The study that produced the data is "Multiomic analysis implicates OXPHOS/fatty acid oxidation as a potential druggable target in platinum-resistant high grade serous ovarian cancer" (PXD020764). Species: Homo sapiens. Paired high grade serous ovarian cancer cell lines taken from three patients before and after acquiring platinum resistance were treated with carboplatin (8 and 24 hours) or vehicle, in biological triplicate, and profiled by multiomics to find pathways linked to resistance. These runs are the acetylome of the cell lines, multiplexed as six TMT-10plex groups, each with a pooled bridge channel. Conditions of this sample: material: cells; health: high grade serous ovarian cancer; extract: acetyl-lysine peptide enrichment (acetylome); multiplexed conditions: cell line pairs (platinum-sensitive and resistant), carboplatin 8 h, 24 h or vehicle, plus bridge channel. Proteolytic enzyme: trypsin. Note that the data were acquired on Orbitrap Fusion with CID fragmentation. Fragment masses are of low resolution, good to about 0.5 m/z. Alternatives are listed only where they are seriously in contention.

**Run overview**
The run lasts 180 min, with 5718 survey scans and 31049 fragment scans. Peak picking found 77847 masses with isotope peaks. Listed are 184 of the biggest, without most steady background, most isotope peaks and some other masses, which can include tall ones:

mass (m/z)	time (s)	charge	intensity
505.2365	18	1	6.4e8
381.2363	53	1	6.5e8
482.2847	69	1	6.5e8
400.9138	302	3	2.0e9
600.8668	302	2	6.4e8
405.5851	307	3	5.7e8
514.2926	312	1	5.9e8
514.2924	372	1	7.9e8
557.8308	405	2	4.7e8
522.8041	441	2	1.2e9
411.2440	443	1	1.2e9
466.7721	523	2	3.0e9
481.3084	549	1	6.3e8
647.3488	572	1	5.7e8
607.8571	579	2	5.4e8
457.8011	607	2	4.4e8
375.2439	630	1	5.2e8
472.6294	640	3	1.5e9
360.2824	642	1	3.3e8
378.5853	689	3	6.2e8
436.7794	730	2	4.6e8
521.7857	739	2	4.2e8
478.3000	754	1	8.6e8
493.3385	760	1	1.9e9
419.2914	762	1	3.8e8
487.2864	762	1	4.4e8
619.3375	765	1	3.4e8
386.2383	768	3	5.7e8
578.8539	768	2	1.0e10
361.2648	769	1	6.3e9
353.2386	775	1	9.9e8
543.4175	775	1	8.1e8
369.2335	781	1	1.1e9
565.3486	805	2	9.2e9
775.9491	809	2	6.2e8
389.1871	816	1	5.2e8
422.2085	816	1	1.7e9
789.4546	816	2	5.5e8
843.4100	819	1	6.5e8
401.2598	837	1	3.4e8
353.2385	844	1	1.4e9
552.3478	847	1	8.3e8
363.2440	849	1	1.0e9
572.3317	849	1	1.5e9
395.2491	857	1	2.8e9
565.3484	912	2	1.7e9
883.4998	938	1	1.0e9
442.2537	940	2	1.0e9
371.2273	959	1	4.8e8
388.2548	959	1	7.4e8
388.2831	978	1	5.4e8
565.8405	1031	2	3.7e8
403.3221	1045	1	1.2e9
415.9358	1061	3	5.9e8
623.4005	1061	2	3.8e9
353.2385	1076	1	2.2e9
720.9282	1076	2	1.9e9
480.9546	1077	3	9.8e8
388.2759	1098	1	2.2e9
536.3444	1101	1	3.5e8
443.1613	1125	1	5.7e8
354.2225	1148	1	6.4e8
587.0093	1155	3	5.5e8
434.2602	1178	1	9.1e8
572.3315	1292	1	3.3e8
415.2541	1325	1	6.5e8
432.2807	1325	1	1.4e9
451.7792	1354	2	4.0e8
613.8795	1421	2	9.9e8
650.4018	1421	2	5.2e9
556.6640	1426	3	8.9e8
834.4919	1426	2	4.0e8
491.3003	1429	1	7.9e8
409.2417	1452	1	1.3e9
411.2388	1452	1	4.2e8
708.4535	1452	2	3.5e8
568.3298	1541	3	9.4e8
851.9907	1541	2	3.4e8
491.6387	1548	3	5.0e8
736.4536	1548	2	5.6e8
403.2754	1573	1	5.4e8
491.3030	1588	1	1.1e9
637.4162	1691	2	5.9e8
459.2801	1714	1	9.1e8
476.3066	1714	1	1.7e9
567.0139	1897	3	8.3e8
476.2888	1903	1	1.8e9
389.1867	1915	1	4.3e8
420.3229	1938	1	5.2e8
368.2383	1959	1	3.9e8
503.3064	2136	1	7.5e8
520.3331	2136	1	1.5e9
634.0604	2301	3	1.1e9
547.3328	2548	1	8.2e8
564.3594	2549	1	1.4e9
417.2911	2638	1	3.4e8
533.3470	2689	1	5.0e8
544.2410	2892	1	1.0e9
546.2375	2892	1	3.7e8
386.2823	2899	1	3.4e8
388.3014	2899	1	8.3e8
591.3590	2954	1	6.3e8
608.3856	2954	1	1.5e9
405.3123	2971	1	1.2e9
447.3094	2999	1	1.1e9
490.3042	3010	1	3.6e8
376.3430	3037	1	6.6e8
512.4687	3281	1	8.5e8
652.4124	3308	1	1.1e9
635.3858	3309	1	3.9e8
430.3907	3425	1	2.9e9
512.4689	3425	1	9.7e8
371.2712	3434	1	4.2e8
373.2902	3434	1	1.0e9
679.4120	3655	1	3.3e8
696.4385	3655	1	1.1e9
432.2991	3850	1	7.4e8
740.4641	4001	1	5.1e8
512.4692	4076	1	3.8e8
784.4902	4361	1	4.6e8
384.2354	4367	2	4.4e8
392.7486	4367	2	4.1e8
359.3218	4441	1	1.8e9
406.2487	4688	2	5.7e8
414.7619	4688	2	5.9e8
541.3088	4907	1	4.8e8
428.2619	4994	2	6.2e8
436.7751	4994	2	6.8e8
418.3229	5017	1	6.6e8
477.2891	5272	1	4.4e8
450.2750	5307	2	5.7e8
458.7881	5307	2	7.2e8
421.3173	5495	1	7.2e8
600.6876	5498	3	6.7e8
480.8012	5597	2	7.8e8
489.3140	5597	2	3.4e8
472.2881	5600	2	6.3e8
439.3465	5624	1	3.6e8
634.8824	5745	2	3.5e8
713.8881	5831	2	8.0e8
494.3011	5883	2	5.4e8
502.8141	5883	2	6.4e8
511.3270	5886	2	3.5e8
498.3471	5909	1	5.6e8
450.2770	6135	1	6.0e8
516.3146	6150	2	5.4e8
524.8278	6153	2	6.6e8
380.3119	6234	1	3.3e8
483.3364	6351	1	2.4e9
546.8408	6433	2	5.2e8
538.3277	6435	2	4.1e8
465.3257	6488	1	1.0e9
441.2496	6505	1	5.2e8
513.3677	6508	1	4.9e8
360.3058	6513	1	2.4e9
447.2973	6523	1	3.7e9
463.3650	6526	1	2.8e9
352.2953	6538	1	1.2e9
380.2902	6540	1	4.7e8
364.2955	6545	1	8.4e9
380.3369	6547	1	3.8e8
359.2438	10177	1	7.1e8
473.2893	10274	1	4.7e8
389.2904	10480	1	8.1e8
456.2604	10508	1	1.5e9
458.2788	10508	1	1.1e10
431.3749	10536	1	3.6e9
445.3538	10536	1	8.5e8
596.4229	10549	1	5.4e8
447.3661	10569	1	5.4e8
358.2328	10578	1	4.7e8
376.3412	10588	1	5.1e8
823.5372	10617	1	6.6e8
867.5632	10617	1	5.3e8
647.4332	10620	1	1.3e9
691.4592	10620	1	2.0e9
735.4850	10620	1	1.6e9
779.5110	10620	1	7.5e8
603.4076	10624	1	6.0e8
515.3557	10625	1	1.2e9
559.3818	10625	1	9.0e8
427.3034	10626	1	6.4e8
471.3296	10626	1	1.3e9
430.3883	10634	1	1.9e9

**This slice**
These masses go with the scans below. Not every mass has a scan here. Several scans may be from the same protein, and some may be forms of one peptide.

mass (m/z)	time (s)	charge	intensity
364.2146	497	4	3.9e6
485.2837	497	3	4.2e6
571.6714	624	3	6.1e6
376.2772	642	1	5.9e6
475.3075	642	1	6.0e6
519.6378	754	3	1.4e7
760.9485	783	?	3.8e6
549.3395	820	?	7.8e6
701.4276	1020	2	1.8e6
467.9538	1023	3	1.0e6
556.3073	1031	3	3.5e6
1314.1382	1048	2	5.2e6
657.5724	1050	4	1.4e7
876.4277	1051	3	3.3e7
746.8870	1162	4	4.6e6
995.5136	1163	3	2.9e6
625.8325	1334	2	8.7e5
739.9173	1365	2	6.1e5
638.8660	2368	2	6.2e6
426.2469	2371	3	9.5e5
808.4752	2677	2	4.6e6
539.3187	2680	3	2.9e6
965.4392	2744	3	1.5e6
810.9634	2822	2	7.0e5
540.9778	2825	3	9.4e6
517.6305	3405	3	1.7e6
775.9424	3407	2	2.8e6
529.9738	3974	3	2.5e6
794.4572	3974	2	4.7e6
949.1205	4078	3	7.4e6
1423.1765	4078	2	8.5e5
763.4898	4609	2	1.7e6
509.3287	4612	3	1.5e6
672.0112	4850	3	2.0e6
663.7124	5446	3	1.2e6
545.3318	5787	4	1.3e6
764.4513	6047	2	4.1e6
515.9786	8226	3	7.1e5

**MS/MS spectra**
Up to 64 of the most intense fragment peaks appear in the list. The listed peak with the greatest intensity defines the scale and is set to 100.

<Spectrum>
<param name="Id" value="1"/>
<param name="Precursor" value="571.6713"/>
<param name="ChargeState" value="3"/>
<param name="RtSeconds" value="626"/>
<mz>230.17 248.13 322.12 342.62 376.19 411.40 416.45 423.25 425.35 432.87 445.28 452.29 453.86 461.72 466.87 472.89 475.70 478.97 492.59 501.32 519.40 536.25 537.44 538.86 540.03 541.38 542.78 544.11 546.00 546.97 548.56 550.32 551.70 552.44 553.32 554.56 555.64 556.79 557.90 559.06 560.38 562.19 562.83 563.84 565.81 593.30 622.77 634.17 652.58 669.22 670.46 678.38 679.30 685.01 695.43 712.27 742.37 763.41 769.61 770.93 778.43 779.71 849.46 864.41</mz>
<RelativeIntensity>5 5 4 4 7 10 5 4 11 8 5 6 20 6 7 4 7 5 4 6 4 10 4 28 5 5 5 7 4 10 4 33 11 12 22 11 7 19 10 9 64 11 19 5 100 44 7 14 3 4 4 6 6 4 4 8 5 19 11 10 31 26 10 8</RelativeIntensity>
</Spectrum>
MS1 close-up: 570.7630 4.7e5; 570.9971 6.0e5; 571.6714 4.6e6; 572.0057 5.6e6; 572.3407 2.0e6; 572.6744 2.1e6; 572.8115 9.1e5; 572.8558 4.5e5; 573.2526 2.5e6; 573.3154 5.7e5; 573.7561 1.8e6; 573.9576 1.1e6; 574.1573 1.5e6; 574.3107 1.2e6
What it could be:
1) (tmt)-RVVQHTK(ac)GC(cam)K(tmt) [very strong, 99%]
Peak labels: 376.19 -> y1, 536.25 -> y2, 593.30 -> y3, 763.41 -> y4, 864.41 -> y5, 432.87 -> y5++, 501.32 -> y6++, 712.27 -> b4, 849.46 -> b5, 425.35 -> b5++, 695.43 -> b4-NH3, 537.44 -> y2 isotope

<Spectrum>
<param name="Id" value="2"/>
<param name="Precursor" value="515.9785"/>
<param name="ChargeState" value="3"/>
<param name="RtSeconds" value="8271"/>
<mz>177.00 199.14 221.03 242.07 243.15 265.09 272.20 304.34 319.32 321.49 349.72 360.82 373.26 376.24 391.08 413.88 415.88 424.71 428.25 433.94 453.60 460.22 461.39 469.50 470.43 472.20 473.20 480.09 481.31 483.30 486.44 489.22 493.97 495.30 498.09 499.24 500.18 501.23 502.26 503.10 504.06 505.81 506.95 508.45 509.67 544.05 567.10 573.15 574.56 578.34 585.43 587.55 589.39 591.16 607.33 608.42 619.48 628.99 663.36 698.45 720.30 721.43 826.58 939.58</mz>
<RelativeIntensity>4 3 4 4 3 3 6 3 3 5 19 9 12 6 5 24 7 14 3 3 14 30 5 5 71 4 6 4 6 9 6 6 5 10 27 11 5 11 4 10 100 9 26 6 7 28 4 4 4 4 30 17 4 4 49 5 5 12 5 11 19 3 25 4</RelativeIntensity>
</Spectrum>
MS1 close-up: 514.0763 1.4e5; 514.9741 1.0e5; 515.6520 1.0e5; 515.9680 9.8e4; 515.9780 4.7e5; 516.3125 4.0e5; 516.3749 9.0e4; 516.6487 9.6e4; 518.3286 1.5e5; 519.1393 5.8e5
What it could be:
1) (tmt)-ELLIQIFSTPR [very strong, 99%]
Peak labels: 272.20 -> y2, 373.26 -> y3, 460.22 -> y4, 607.33 -> y5, 304.34 -> y5++, 720.30 -> y6, 360.82 -> y6++, 424.71 -> y7++, 481.31 -> y8++, 585.43 -> b3, 698.45 -> b4, 349.72 -> b4++, 826.58 -> b5, 413.88 -> b5++, 939.58 -> b6, 470.43 -> b6++, 544.05 -> b7++, 587.55 -> b8++, 628.99 -> b9-H2O++, 608.42 -> y5 isotope, 721.43 -> y6 isotope

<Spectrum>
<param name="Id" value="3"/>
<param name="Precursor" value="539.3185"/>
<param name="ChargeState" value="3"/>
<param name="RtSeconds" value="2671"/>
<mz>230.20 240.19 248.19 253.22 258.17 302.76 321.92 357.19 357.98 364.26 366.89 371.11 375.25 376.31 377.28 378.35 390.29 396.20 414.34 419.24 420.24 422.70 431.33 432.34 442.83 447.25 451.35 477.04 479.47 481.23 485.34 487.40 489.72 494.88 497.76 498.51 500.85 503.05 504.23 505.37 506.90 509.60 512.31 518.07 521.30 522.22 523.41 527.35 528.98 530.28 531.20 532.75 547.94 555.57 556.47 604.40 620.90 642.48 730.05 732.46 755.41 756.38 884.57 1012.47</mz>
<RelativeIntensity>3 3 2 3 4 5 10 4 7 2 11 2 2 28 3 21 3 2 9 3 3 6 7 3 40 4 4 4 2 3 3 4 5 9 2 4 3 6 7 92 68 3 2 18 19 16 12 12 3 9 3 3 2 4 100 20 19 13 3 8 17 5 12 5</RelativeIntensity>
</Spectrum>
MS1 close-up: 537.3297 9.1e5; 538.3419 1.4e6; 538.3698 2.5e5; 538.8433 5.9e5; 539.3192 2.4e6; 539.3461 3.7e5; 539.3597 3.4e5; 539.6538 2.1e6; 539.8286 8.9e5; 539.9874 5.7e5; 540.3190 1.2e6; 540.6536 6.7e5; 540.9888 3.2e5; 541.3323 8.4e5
What it could be:
1) (tmt)-QNK(ac)LEQVEK(tmt) [very strong, 99%]
Peak labels: 376.31 -> y1, 505.37 -> y2, 253.22 -> y2++, 604.40 -> y3, 302.76 -> y3++, 732.46 -> y4, 366.89 -> y4++, 431.33 -> y5++, 642.48 -> b3, 321.92 -> b3++, 755.41 -> b4, 378.35 -> b4++, 884.57 -> b5, 442.83 -> b5++, 506.90 -> b6++, 556.47 -> b7++, 620.90 -> b8++ or y8-H2O++, 377.28 -> y1 isotope, 756.38 -> b4 isotope

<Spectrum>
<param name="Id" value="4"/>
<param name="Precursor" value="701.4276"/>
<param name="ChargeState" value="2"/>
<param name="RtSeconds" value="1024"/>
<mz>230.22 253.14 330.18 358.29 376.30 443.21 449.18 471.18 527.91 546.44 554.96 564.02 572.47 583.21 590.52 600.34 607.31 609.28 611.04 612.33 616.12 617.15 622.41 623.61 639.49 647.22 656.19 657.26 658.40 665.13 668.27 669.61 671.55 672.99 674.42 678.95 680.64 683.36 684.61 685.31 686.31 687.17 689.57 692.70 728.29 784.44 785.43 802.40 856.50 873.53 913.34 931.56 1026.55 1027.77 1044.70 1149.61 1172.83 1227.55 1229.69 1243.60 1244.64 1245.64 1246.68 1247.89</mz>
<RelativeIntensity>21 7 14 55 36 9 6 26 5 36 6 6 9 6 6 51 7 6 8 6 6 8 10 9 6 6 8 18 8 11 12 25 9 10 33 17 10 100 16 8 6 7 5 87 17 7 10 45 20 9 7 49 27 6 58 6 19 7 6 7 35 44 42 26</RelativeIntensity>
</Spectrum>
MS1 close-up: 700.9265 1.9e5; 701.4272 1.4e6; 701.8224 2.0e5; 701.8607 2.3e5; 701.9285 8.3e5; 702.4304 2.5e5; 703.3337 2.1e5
What it could be:
1) (tmt)-QIEQQK(ac)K(tmt) [very strong, 99%]
Peak labels: 376.30 -> y1, 546.44 -> y2, 674.42 -> y3, 802.40 -> y4, 931.56 -> y5, 1044.70 -> y6, 471.18 -> b2, 600.34 -> b3, 728.29 -> b4, 856.50 -> b5, 1026.55 -> b6, 784.44 -> y4-H2O, 785.43 -> y4-NH3, 583.21 -> b3-NH3, 330.18 -> a1, 443.21 -> a2, 572.47 -> a3, 358.29 -> b1 or y1-H2O, 692.70 -> prec-H2O++

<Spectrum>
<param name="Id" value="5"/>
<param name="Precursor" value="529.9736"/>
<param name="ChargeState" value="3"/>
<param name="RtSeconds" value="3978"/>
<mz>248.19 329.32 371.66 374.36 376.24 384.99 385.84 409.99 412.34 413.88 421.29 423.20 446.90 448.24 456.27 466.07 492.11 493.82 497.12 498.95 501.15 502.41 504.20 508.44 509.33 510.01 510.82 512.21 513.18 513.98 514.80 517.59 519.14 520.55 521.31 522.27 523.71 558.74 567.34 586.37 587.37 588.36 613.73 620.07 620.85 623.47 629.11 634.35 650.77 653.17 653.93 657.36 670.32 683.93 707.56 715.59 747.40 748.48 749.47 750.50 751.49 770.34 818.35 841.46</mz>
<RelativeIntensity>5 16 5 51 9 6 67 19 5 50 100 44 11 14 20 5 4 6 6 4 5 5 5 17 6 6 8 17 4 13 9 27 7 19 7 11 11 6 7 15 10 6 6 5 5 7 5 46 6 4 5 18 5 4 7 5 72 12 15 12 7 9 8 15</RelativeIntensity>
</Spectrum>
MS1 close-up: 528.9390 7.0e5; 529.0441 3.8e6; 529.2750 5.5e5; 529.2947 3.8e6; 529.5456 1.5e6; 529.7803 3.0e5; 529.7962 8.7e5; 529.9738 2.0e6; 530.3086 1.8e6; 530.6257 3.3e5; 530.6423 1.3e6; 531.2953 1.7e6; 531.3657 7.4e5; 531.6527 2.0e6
What it could be:
1) (tmt)-AADK(ac)LAPAQYIR [strong, 90%]
Peak labels: 747.40 -> y6, 374.36 -> y6++, 818.35 -> y7, 409.99 -> y7++, 657.36 -> b4, 329.32 -> b4++, 770.34 -> b5, 385.84 -> b5++, 841.46 -> b6, 421.29 -> b6++, 707.56 -> b11++, 748.48 -> y6 isotope

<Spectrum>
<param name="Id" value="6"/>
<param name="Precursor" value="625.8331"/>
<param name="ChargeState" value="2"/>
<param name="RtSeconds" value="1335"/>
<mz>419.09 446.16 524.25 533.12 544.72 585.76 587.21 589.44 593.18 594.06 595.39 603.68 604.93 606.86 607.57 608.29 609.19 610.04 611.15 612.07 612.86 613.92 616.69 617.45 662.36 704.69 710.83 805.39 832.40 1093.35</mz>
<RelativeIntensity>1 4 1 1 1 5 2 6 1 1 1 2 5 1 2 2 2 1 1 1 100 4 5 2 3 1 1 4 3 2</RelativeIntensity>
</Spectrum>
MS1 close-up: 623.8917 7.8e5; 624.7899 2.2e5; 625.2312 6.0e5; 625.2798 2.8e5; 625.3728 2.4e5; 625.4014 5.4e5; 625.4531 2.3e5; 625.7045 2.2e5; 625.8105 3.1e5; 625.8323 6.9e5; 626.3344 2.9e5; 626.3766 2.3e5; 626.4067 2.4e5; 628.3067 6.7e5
What it could be:
1) (tmt)-TDSEK(ac)PFR [strong, 90%]
Peak labels: 589.44 -> y4, 805.39 -> y6, 446.16 -> b2, 662.36 -> b4, 832.40 -> b5, 616.69 -> prec-H2O++

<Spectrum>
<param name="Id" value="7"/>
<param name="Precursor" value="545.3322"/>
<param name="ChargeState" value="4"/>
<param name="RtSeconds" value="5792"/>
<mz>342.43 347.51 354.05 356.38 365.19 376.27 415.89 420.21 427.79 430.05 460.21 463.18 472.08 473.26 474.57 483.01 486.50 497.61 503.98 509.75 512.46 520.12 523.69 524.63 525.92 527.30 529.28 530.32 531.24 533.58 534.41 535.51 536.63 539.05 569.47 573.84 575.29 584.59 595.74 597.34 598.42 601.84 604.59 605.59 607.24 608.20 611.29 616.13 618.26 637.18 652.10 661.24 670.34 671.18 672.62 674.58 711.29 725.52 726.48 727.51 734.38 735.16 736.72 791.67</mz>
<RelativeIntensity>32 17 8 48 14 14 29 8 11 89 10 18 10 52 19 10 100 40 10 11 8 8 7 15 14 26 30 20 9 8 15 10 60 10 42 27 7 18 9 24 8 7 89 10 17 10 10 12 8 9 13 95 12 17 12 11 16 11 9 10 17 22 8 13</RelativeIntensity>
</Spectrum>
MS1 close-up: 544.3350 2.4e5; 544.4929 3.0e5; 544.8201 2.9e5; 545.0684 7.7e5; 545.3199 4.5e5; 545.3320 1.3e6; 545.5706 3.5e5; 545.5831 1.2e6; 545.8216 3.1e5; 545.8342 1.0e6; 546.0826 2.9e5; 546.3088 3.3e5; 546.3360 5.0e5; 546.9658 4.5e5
What it could be:
1) (tmt)-AWSHFLLTYK(tmt)PK(tmt) [very strong, 99%]
Peak labels: 376.27 -> y1, 473.26 -> y2, 604.59 -> y6++, 661.24 -> y7++, 734.38 -> y8++, 711.29 -> b4, 356.38 -> b4++, 430.05 -> b5++, 486.50 -> b6++, 569.47 -> b10+++, 601.84 -> b11+++

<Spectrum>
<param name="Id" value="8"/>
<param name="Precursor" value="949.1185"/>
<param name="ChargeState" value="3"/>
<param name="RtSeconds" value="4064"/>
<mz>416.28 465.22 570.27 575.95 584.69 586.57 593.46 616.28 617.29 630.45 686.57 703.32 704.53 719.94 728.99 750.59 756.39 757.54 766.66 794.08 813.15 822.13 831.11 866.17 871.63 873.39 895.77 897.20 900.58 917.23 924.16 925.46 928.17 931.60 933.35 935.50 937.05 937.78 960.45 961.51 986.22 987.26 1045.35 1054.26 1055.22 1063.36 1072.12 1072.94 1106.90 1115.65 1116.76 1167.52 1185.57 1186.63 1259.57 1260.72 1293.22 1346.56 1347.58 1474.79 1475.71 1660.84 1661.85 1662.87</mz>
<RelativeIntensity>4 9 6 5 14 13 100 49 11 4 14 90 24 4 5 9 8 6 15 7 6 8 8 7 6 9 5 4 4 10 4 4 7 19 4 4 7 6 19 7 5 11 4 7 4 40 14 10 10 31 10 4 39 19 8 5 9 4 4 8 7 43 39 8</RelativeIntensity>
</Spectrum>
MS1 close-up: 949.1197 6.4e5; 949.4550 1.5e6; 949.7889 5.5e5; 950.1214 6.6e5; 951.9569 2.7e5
What it could be:
1) (tmt)-WGLGLDDEGSSQGEPQSK(ac)SPQESR [very strong, 99%]
Peak labels: 616.28 -> y5, 703.32 -> y6, 873.39 -> y7, 960.45 -> y8, 1185.57 -> y10, 593.46 -> y10++, 686.57 -> y12++, 750.59 -> y13++, 794.08 -> y14++, 866.17 -> y16++, 1045.35 -> y19++, 416.28 -> b1, 756.39 -> b5, 1259.57 -> b10, 1346.56 -> b11, 1474.79 -> b12, 766.66 -> b13++, 1660.84 -> b14, 831.11 -> b14++, 987.26 -> b17++, 1072.12 -> b18++, 1115.65 -> b19++, 1167.52 -> y10-H2O, 617.29 -> y5 isotope, 961.51 -> y8 isotope, 1186.63 -> y10 isotope, 1260.72 -> b10 isotope, 1347.58 -> b11 isotope, 1475.71 -> b12 isotope, 1661.85 -> b14 isotope

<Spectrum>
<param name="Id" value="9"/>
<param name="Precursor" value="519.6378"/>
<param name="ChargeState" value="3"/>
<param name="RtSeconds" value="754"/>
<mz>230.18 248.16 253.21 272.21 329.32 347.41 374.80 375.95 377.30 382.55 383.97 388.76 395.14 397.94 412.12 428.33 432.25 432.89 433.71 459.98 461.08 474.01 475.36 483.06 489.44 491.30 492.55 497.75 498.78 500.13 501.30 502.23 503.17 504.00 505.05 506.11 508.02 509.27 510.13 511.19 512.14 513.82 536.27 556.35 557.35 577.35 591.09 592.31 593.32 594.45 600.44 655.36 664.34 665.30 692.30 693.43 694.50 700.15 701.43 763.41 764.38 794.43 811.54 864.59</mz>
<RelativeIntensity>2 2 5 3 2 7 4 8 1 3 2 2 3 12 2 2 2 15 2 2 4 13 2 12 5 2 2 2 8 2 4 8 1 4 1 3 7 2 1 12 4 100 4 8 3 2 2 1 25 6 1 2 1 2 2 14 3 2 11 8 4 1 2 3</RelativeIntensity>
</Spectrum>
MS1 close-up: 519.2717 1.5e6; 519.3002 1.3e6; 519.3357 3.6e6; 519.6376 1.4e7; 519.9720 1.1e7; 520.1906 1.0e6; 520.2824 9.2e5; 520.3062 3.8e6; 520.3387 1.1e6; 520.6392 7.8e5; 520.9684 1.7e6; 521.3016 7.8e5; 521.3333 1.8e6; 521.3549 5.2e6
Relative to scan 1, this peptide measures about 156.10 Da lighter. The peaks in common include scan 1's y2, y3, y4, y5, y5++ and y6++. Moved by the same mass, divided by the ion's charge: that scan's b4 to 556.35 (b3 here), b5 to 693.43 (b4 here), b5++ to 347.41 (b4++ here).
What it could be:
1) (tmt)-VVQHTK(ac)GC(cam)K(tmt) [very strong, 99%]
Peak labels: 536.27 -> y2, 593.32 -> y3, 763.41 -> y4, 864.59 -> y5, 432.89 -> y5++, 501.30 -> y6++, 556.35 -> b3, 693.43 -> b4, 347.41 -> b4++, 397.94 -> b5++, 483.06 -> b6++, 511.19 -> b7++, 474.01 -> b6-H2O++, 502.23 -> b7-H2O++, 513.82 -> prec-H2O+++, 557.35 -> b3 isotope, 594.45 -> y3 isotope, 694.50 -> b4 isotope, 764.38 -> y4 isotope

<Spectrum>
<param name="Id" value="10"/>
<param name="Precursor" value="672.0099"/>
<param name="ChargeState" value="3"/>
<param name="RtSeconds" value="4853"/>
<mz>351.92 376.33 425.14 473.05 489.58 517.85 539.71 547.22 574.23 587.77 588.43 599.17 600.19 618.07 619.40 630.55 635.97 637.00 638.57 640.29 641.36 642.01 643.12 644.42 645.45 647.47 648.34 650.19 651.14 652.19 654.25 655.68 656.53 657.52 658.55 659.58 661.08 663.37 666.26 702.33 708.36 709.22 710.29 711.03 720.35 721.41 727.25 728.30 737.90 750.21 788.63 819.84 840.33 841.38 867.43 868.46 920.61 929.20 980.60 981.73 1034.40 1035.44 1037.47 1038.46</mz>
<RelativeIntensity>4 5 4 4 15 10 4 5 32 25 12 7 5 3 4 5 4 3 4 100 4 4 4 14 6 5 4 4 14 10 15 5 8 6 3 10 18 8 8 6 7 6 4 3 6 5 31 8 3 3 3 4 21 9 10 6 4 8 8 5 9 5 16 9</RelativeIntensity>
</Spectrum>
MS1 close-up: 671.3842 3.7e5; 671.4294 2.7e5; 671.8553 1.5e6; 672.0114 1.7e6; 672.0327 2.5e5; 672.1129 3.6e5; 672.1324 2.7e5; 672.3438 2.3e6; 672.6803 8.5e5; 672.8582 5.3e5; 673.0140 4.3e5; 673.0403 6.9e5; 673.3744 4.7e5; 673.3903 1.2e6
What it could be:
1) (tmt)-QNFTFLGHIQTC(cam)YR [very strong, 99%]
Peak labels: 599.17 -> y4, 727.25 -> y5, 840.33 -> y6, 489.58 -> y7++, 1034.40 -> y8, 517.85 -> y8++, 574.23 -> y9++, 619.40 -> b3, 720.35 -> b4, 867.43 -> b5, 980.60 -> b6, 1037.47 -> b7, 587.77 -> b8++, 644.42 -> b9++, 708.36 -> b10++, 702.33 -> b4-H2O, 728.30 -> y5 isotope, 841.38 -> y6 isotope, 868.46 -> b5 isotope, 981.73 -> b6 isotope, 1035.44 -> y8 isotope, 1038.46 -> b7 isotope

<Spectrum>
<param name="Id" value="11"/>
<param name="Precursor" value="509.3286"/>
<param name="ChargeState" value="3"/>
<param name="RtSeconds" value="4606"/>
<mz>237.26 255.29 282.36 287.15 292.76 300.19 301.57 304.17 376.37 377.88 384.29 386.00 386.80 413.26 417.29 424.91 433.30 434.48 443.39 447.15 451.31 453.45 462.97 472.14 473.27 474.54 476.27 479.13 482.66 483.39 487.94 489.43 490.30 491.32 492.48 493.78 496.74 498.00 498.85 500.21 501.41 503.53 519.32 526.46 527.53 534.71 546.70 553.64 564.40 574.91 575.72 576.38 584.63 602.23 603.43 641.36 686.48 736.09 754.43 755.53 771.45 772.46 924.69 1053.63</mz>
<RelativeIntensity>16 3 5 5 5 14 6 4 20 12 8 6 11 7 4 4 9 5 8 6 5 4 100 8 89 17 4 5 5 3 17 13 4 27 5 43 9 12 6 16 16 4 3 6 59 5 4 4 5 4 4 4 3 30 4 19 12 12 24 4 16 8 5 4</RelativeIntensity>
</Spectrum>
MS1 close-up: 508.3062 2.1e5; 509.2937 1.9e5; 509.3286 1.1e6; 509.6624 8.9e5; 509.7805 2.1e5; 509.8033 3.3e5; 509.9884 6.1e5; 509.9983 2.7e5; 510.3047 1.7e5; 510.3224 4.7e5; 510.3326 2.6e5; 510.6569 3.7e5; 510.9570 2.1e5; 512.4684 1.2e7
What it could be:
1) (tmt)-VAQILK(ac)EPK(tmt) [very strong, 99%]
Peak labels: 473.27 -> y2, 237.26 -> y2++, 602.23 -> y3, 386.80 -> y4++, 443.39 -> y5++, 641.36 -> b4, 754.43 -> b5, 924.69 -> b6, 462.97 -> b6++, 1053.63 -> b7, 527.53 -> b7++, 575.72 -> b8++, 376.37 -> y1 or y7+++, 377.88 -> b5++ or y4-H2O++, 500.21 -> a3 or y6++, 755.53 -> b5 isotope

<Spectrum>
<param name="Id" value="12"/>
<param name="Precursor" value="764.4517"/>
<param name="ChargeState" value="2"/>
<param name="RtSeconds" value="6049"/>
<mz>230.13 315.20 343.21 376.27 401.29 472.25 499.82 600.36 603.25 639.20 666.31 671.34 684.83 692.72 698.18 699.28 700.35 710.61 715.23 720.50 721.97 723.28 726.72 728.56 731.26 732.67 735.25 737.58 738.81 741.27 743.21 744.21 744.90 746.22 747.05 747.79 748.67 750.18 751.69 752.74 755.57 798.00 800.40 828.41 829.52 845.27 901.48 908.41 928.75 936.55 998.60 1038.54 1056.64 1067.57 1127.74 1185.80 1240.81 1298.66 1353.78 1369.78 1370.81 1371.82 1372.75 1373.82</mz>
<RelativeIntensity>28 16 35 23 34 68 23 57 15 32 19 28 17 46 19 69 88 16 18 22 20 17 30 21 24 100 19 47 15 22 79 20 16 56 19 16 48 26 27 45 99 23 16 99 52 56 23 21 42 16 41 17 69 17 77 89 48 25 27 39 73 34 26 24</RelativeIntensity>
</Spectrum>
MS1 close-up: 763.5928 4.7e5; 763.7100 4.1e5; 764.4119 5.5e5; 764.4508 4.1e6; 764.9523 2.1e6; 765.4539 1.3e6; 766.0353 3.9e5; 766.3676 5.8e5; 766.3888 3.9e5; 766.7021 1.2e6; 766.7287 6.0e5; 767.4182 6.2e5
What it could be:
1) (tmt)-LEQVEK(ac)ELLR [very strong, 99%]
Peak labels: 401.29 -> y3, 700.35 -> y5, 829.52 -> y6, 928.75 -> y7, 1056.64 -> y8, 1185.80 -> y9, 343.21 -> b1, 472.25 -> b2, 600.36 -> b3, 699.28 -> b4, 828.41 -> b5, 998.60 -> b6, 499.82 -> b6++, 1127.74 -> b7, 1240.81 -> b8, 1353.78 -> b9, 1038.54 -> y8-H2O, 315.20 -> a1, 671.34 -> a4, 755.57 -> prec-H2O++

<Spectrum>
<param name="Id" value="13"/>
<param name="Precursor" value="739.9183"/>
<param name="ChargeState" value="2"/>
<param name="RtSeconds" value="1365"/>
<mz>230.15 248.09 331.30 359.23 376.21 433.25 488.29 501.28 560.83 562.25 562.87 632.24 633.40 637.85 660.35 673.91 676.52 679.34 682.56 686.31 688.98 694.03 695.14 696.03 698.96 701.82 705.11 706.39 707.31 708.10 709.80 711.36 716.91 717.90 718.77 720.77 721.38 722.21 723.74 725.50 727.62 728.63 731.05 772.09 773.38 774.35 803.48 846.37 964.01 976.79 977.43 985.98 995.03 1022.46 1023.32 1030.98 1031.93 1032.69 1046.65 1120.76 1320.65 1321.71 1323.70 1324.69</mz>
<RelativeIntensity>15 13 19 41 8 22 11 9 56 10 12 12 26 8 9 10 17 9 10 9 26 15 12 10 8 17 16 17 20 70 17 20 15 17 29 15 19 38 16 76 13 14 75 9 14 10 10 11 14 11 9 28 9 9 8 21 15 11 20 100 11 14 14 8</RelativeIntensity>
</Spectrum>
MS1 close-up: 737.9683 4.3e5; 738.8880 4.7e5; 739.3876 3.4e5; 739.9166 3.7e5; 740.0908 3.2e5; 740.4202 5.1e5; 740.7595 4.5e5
What it could be:
1) (tmt)-EPGYK(ac)AEGK(tmt) [very strong, 99%]
Peak labels: 376.21 -> y1, 433.25 -> y2, 562.25 -> y3, 633.40 -> y4, 803.48 -> y5, 1120.76 -> y8, 560.83 -> y8++, 359.23 -> b1, 676.52 -> b4, 846.37 -> b5, 1046.65 -> b7, 331.30 -> a1, 731.05 -> prec-H2O++

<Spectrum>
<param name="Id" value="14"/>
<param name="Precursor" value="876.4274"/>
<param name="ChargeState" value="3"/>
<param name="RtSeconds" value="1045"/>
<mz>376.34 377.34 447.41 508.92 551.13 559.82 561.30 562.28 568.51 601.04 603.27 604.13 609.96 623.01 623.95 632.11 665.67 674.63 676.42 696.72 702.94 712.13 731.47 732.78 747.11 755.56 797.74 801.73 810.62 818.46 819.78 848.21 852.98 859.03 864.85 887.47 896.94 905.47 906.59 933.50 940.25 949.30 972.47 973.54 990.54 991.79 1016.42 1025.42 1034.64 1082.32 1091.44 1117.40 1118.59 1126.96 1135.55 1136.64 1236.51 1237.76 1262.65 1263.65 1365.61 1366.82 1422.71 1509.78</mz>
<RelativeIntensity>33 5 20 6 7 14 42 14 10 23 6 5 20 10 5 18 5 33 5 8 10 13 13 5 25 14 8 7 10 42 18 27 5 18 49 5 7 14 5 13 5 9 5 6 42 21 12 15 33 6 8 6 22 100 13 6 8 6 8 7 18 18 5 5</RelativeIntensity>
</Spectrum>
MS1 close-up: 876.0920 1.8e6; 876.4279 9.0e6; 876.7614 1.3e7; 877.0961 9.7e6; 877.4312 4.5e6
What it could be:
1) (tmt)-EESTAASETTEGSQGDSK(ac)NAK(tmt) [very strong, 99%]
Peak labels: 376.34 -> y1, 447.41 -> y2, 561.30 -> y3, 731.47 -> y4, 933.50 -> y6, 990.54 -> y7, 1118.59 -> y8, 559.82 -> y8++, 603.27 -> y9++, 1262.65 -> y10, 632.11 -> y10++, 696.72 -> y11++, 747.11 -> y12++, 797.74 -> y13++, 676.42 -> b4, 1135.55 -> b9, 568.51 -> b9++, 1236.51 -> b10, 1365.61 -> b11, 1422.71 -> b12, 712.13 -> b12++, 1509.78 -> b13, 755.56 -> b13++, 819.78 -> b14++, 848.21 -> b15++, 949.30 -> b17++, 1126.96 -> b20++, 972.47 -> y7-H2O, 973.54 -> y7-NH3, 623.01 -> y10-H2O++, 852.98 -> y14-H2O++, 887.47 -> b7-H2O, 1016.42 -> b8-H2O, 609.96 -> b10-H2O++, 674.63 -> b11-H2O++, 702.94 -> b12-H2O++, 810.62 -> b14-H2O++, 818.46 -> y5 or b6, 1025.42 -> b18-NH3++ or b18-H2O++, 377.34 -> y1 isotope, 562.28 -> y3 isotope, 1136.64 -> b9 isotope, 1263.65 -> y10 isotope

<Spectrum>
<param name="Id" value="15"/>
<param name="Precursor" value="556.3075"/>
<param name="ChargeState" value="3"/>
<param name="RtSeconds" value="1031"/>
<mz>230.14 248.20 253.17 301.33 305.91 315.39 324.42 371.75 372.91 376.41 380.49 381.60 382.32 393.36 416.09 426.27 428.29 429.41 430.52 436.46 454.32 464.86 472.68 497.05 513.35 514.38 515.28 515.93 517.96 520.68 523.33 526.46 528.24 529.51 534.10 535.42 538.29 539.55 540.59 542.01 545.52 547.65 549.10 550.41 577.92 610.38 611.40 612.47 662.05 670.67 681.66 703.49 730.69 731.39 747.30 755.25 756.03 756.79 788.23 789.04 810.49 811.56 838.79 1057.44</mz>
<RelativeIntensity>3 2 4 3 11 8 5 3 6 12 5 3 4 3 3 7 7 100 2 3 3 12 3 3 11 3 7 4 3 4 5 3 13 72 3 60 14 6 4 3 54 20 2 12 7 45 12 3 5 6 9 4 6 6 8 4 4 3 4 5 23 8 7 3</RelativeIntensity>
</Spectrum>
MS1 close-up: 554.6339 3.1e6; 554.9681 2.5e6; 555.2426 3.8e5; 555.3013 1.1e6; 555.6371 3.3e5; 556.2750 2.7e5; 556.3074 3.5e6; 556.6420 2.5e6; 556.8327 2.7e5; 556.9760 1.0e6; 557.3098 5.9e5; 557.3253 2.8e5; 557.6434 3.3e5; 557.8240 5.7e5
What it could be:
1) (tmt)-RNEIDAEPPAK(ac)R [very strong, 99%]
Peak labels: 513.35 -> y4, 610.38 -> y5, 305.91 -> y5++, 810.49 -> y7, 315.39 -> b3++, 429.41 -> b5++, 464.86 -> b6++, 1057.44 -> b7, 529.51 -> b7++, 577.92 -> b8++, 662.05 -> b10++, 747.30 -> b11++, 550.41 -> prec-H2O+++, 514.38 -> y4 isotope, 811.56 -> y7 isotope

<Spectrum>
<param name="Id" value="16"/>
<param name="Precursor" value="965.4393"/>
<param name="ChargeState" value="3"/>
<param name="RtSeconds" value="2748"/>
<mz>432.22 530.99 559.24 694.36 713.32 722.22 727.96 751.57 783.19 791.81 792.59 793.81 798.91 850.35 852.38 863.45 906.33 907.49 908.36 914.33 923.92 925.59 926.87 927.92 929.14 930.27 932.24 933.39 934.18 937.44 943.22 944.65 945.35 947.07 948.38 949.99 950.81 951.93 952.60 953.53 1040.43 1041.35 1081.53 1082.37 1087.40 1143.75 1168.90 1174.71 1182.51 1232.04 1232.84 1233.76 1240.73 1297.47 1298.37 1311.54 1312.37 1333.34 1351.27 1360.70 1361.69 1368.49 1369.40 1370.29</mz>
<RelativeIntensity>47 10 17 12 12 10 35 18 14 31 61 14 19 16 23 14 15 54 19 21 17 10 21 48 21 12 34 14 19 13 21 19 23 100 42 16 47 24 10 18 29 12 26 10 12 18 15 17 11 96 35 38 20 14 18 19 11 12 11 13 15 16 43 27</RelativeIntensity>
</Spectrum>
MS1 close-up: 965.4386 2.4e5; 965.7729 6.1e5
What it could be:
1) (tmt)-AEEYTEETEEREESTTGFDK(ac)SR [very strong, 99%]
Peak labels: 432.22 -> y3, 694.36 -> y5, 852.38 -> y7, 953.53 -> y8, 1040.43 -> y9, 1298.37 -> y11, 727.96 -> y12++, 792.59 -> y13++, 907.49 -> y15++, 1087.40 -> y18++, 1168.90 -> y19++, 1297.47 -> y21++, 559.24 -> b3, 722.22 -> b4, 952.60 -> b6, 1081.53 -> b7, 1182.51 -> b8, 1311.54 -> b9, 798.91 -> b11++, 863.45 -> b12++, 927.92 -> b13++, 1174.71 -> b18++, 1232.04 -> b19++, 1360.70 -> b21++, 1041.35 -> y9 isotope, 1082.37 -> b7 isotope, 1312.37 -> b9 isotope

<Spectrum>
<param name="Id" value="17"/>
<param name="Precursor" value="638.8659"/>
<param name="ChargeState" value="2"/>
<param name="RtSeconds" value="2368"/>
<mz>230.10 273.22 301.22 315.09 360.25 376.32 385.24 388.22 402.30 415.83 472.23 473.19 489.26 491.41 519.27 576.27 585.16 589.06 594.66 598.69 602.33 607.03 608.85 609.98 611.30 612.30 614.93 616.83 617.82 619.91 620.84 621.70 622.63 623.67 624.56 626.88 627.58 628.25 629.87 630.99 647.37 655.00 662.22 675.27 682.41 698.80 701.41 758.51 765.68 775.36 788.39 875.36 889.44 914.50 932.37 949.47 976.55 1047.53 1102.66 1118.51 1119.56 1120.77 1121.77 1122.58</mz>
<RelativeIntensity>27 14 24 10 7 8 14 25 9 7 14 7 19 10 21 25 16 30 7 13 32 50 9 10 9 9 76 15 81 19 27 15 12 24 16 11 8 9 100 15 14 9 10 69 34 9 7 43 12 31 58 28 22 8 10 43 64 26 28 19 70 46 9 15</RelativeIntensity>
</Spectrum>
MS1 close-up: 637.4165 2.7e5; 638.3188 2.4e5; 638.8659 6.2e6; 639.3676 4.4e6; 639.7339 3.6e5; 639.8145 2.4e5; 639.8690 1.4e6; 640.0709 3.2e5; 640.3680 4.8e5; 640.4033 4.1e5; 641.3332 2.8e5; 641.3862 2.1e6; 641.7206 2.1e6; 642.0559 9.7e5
What it could be:
1) (tmt)-ASMGVLSGK(ac)R [very strong, 99%]
Peak labels: 402.30 -> y3, 489.26 -> y4, 602.33 -> y5, 701.41 -> y6, 758.51 -> y7, 889.44 -> y8, 976.55 -> y9, 301.22 -> b1, 388.22 -> b2, 519.27 -> b3, 576.27 -> b4, 675.27 -> b5, 788.39 -> b6, 875.36 -> b7, 932.37 -> b8, 1102.66 -> b9, 385.24 -> y3-NH3, 472.23 -> y4-NH3, 914.50 -> b8-H2O, 273.22 -> a1, 360.25 -> a2, 491.41 -> a3, 647.37 -> a5, 629.87 -> prec-H2O++

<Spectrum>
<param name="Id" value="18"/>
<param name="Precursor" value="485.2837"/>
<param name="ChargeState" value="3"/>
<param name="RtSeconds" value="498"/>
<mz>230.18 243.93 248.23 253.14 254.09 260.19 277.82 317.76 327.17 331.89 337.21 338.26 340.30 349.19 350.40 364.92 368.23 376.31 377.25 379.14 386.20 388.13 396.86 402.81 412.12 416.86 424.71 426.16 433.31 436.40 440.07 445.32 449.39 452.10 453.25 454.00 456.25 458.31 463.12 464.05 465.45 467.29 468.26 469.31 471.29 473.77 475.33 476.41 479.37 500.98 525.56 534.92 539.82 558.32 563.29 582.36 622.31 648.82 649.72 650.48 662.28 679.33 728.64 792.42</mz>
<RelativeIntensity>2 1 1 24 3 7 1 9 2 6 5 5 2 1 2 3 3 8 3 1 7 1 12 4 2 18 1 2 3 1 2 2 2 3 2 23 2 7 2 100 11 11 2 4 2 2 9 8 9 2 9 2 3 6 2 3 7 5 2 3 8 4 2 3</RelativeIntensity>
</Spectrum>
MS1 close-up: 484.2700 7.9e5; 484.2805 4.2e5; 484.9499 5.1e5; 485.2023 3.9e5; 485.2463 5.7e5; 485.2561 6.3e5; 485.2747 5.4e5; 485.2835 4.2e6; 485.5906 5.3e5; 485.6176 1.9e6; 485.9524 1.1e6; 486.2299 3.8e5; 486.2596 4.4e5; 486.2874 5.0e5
What it could be:
1) (tmt)-SHAHK(ac)M(ox)VK(tmt) [very strong, 99%]
Peak labels: 376.31 -> y1, 475.33 -> y2, 622.31 -> y3, 792.42 -> y4, 396.86 -> y4++, 465.45 -> y5++, 454.00 -> b2, 662.28 -> b4, 331.89 -> b4++, 416.86 -> b5++, 539.82 -> b7++, 458.31 -> y2-NH3, 479.37 -> prec-H2O+++

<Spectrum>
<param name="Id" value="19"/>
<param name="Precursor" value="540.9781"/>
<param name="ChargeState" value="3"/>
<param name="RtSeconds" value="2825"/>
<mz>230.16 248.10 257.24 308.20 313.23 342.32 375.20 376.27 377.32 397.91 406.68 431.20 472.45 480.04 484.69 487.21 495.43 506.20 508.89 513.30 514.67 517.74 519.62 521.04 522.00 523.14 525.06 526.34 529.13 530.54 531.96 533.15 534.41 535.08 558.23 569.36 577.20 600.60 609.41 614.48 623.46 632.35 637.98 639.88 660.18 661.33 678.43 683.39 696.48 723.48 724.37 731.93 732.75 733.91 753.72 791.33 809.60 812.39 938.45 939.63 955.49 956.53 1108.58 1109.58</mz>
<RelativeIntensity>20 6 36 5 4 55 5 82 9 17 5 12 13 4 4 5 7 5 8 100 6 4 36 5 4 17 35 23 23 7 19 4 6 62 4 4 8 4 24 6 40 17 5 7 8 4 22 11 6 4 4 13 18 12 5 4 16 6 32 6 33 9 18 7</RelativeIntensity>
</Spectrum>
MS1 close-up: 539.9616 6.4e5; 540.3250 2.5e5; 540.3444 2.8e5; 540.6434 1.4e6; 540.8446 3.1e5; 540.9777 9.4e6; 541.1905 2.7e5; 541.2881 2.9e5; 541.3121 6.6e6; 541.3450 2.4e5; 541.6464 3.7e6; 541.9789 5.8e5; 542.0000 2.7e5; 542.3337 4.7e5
What it could be:
1) (tmt)-LYATMEK(ac)HK(tmt) [very strong, 99%]
Peak labels: 376.27 -> y1, 513.30 -> y2, 257.24 -> y2++, 683.39 -> y3, 342.32 -> y3++, 812.39 -> y4, 406.68 -> y4++, 472.45 -> y5++, 523.14 -> y6++, 558.23 -> y7++, 639.88 -> y8++, 506.20 -> b2, 577.20 -> b3, 678.43 -> b4, 938.45 -> b6, 1108.58 -> b7, 623.46 -> b8++, 397.91 -> y4-H2O++, 535.08 -> prec-H2O+++, 377.32 -> y1 isotope, 939.63 -> b6 isotope, 1109.58 -> b7 isotope

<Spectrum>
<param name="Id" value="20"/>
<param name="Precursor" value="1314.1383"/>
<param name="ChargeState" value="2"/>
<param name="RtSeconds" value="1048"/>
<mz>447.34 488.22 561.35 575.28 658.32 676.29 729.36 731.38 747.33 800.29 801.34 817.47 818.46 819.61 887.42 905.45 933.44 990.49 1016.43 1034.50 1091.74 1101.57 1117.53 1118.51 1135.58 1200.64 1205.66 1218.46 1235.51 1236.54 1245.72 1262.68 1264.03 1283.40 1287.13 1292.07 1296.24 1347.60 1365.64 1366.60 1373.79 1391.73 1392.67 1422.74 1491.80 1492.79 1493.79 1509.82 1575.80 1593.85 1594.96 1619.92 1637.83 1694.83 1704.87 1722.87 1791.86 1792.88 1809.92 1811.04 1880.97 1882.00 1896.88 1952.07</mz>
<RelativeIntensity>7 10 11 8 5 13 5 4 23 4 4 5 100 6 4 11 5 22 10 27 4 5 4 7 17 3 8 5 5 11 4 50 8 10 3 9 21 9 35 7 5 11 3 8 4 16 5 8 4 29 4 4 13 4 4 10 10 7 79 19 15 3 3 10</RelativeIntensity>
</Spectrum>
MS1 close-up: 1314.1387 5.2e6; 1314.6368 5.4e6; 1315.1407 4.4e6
Same neutral mass as scan 14, at another charge and at about the same time. The peaks in common include that scan's b12, b13, y2, y3, y4, y6, y7 and y10.
What it could be:
1) (tmt)-EESTAASETTEGSQGDSK(ac)NAK(tmt) [very strong, 99%]
Peak labels: 447.34 -> y2, 561.35 -> y3, 731.38 -> y4, 933.44 -> y6, 990.49 -> y7, 1205.66 -> y9, 1262.68 -> y10, 1391.73 -> y11, 1492.79 -> y12, 1593.85 -> y13, 1722.87 -> y14, 1809.92 -> y15, 1880.97 -> y16, 1952.07 -> y17, 488.22 -> b2, 575.28 -> b3, 676.29 -> b4, 747.33 -> b5, 905.45 -> b7, 1034.50 -> b8, 1135.58 -> b9, 1236.54 -> b10, 1365.64 -> b11, 1422.74 -> b12, 1509.82 -> b13, 1637.83 -> b14, 1694.83 -> b15, 1896.88 -> b17, 1101.57 -> y8-NH3, 1245.72 -> y10-NH3, 1373.79 -> y11-H2O, 1575.80 -> y13-H2O, 1704.87 -> y14-H2O, 658.32 -> b4-H2O, 729.36 -> b5-H2O, 800.29 -> b6-H2O, 887.42 -> b7-H2O, 1016.43 -> b8-H2O, 1117.53 -> b9-H2O, 1218.46 -> b10-H2O, 1347.60 -> b11-H2O, 1491.80 -> b13-H2O, 818.46 -> b6 or y5, 1791.86 -> y15-H2O or b16-H2O, 1366.60 -> b11 isotope, 1392.67 -> y11 isotope, 1493.79 -> y12 isotope, 1594.96 -> y13 isotope, 1811.04 -> y15 isotope, 1882.00 -> y16 isotope

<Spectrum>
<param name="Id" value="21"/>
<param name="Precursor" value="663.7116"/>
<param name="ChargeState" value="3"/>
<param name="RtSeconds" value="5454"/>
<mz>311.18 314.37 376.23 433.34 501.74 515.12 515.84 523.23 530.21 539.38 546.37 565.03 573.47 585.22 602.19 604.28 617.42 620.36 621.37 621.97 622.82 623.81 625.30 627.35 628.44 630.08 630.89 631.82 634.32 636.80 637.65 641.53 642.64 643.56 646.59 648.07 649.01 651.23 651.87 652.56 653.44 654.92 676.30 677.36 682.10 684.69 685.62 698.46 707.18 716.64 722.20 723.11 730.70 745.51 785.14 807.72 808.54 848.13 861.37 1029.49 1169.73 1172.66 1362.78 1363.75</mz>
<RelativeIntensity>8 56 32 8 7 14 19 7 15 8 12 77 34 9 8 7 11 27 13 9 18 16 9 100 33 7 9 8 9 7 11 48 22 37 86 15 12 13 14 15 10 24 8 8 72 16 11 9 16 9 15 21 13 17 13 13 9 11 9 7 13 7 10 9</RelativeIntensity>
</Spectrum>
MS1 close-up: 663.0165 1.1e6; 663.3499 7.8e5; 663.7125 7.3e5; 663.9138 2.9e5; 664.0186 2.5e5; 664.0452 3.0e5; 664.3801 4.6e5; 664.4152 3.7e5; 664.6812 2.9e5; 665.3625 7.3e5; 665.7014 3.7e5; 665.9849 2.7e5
What it could be:
1) (tmt)-SGK(ac)WEGLVYAPPGK(tmt) [very strong, 99%]
Peak labels: 376.23 -> y1, 433.34 -> y2, 530.21 -> y3, 627.35 -> y4, 314.37 -> y4++, 698.46 -> y5, 861.37 -> y6, 539.38 -> y12+++, 1029.49 -> b7, 515.12 -> b7++, 565.03 -> b8++, 646.59 -> b9++, 1362.78 -> b10, 682.10 -> b10++, 730.70 -> b11++, 807.72 -> b13++, 628.44 -> y4 isotope, 1363.75 -> b10 isotope

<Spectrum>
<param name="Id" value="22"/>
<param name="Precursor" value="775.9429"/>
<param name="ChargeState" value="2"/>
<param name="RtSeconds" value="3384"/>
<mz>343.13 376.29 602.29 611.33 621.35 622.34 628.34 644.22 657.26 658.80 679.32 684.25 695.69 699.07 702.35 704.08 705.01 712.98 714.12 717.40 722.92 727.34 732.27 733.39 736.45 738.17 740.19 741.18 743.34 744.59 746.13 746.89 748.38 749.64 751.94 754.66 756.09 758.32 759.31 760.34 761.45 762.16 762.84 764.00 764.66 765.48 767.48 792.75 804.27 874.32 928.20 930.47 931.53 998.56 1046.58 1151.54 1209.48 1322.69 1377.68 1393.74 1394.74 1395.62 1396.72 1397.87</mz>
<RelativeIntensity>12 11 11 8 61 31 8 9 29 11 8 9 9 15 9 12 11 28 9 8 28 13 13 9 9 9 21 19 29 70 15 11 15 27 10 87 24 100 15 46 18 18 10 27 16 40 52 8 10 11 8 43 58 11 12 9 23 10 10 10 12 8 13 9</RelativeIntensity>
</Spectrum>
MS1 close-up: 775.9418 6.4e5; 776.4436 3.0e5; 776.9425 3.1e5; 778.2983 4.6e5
What it could be:
1) (tmt)-IYDSNTGK(ac)LIR [strong, 85%]
Peak labels: 628.34 -> y5, 930.47 -> y8, 343.13 -> b1, 621.35 -> b3, 804.27 -> b5-H2O, 622.34 -> b3 isotope

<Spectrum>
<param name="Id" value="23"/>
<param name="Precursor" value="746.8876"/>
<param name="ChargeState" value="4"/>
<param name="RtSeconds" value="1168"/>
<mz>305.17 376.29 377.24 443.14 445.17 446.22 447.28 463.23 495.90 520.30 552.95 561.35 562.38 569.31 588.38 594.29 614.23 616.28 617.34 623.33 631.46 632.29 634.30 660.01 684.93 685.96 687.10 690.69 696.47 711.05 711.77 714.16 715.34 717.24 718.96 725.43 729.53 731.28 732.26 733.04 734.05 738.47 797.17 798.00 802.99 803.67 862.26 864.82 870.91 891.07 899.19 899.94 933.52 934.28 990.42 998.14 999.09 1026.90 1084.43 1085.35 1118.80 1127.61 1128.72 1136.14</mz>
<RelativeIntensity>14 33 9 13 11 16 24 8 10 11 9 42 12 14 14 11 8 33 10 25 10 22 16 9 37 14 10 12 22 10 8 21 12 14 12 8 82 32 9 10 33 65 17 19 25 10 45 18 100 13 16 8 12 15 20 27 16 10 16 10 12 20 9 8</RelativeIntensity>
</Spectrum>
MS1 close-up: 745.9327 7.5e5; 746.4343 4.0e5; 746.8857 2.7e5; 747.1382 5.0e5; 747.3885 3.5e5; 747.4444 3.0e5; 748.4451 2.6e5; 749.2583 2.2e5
Relative to scan 20, the neutral mass is about 357.26 Da heavier. Shared peaks include that scan's y2, y3, y4, y6 and y7.
What it could be:
1) (tmt)-K(tmt)EESTAASETTEGSQGDSK(ac)NAK(tmt) [very strong, 99%]
Peak labels: 376.29 -> y1, 447.28 -> y2, 561.35 -> y3, 731.28 -> y4, 933.52 -> y6, 990.42 -> y7, 495.90 -> y7++, 684.93 -> y18+++, 552.95 -> b6++, 588.38 -> b7++, 934.28 -> b14++, 998.14 -> b15++, 1127.61 -> b18++, 696.47 -> y11++ or b9++, 862.26 -> b12++ or y14++, 1026.90 -> y18++ or b16++, 377.24 -> y1 isotope, 562.38 -> y3 isotope, 732.26 -> y4 isotope

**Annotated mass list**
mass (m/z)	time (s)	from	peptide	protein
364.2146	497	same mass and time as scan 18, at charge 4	(tmt)-SHAHK(ac)M(ox)VK(tmt)	CREBBP
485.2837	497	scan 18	(tmt)-SHAHK(ac)M(ox)VK(tmt)	CREBBP
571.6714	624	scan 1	(tmt)-RVVQHTK(ac)GC(cam)K(tmt)	CREBBP (or a close relative)
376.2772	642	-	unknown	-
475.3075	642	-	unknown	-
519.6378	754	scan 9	(tmt)-VVQHTK(ac)GC(cam)K(tmt)	CREBBP (or a close relative)
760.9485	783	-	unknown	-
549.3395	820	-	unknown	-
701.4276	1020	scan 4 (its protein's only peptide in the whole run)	(tmt)-QIEQQK(ac)K(tmt)	ATP6V1E1 (or a close relative) (rests on one peptide)
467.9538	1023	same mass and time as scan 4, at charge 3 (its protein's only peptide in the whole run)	(tmt)-QIEQQK(ac)K(tmt)	ATP6V1E1 (or a close relative) (rests on one peptide)
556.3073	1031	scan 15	(tmt)-RNEIDAEPPAK(ac)R	BRIX1
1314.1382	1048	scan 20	(tmt)-EESTAASETTEGSQGDSK(ac)NAK(tmt)	CREBBP
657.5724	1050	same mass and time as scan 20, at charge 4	(tmt)-EESTAASETTEGSQGDSK(ac)NAK(tmt)	CREBBP
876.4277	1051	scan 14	(tmt)-EESTAASETTEGSQGDSK(ac)NAK(tmt)	CREBBP
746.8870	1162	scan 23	(tmt)-K(tmt)EESTAASETTEGSQGDSK(ac)NAK(tmt)	CREBBP
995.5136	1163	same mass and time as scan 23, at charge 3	(tmt)-K(tmt)EESTAASETTEGSQGDSK(ac)NAK(tmt)	CREBBP
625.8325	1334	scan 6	(tmt)-TDSEK(ac)PFR	THRAP3
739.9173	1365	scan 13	(tmt)-EPGYK(ac)AEGK(tmt)	THRAP3
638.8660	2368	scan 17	(tmt)-ASMGVLSGK(ac)R	TP53BP1
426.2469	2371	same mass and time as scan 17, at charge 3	(tmt)-ASMGVLSGK(ac)R	TP53BP1
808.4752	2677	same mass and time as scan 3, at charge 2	(tmt)-QNK(ac)LEQVEK(tmt)	ATP5PO
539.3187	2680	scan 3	(tmt)-QNK(ac)LEQVEK(tmt)	ATP5PO
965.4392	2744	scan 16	(tmt)-AEEYTEETEEREESTTGFDK(ac)SR	THRAP3
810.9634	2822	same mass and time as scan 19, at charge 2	(tmt)-LYATMEK(ac)HK(tmt)	CREBBP (or a close relative)
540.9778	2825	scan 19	(tmt)-LYATMEK(ac)HK(tmt)	CREBBP (or a close relative)
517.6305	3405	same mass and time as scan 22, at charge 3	(tmt)-IYDSNTGK(ac)LIR	CTDP1
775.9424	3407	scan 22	(tmt)-IYDSNTGK(ac)LIR	CTDP1
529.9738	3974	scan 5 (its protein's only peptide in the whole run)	(tmt)-AADK(ac)LAPAQYIR	SNW1 (rests on one peptide)
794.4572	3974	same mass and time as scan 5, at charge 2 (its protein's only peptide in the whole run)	(tmt)-AADK(ac)LAPAQYIR	SNW1 (rests on one peptide)
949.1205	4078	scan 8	(tmt)-WGLGLDDEGSSQGEPQSK(ac)SPQESR	CREBBP
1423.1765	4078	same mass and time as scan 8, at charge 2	(tmt)-WGLGLDDEGSSQGEPQSK(ac)SPQESR	CREBBP
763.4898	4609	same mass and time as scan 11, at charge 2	(tmt)-VAQILK(ac)EPK(tmt)	ATP5PO
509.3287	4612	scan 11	(tmt)-VAQILK(ac)EPK(tmt)	ATP5PO
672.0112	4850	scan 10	(tmt)-QNFTFLGHIQTC(cam)YR	MDN1
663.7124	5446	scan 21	(tmt)-SGK(ac)WEGLVYAPPGK(tmt)	THRAP3
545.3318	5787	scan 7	(tmt)-AWSHFLLTYK(tmt)PK(tmt)	MDN1
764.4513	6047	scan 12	(tmt)-LEQVEK(ac)ELLR	ATP5PO
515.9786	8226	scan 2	(tmt)-ELLIQIFSTPR	BRIX1

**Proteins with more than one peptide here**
- Scans 1, 8, 9, 14, 18, 19, 20 and 23: 7 peptides of CREB-binding protein (CREBBP, Q92793). These scans cover residues 1565-1586, 1621-1629, 1737-1768 and 1800-1809 of its 2442 residues. 3 of the peptides could also come from a close relative.
- Scans 2 and 15: 2 peptides of Ribosome biogenesis protein BRX1 homolog (BRIX1, Q8TDN6). These scans cover residues 21-32 and 183-193 of its 353 residues.
- Scans 3, 11 and 12: 3 peptides of ATP synthase peripheral stalk subunit OSCP, mitochondrial (ATP5PO, P48047). These scans cover residues 52-73 of its 213 residues.
- Scans 6, 13, 16 and 21: 4 peptides of Thyroid hormone receptor-associated protein 3 (THRAP3, Q9Y2W1). These scans cover residues 397-404, 468-481, 701-709 and 792-813 of its 955 residues.
- Scans 7 and 10: 2 peptides of Midasin (MDN1, Q9NU22). These scans cover residues 744-757 and 2146-2157 of its 5596 residues.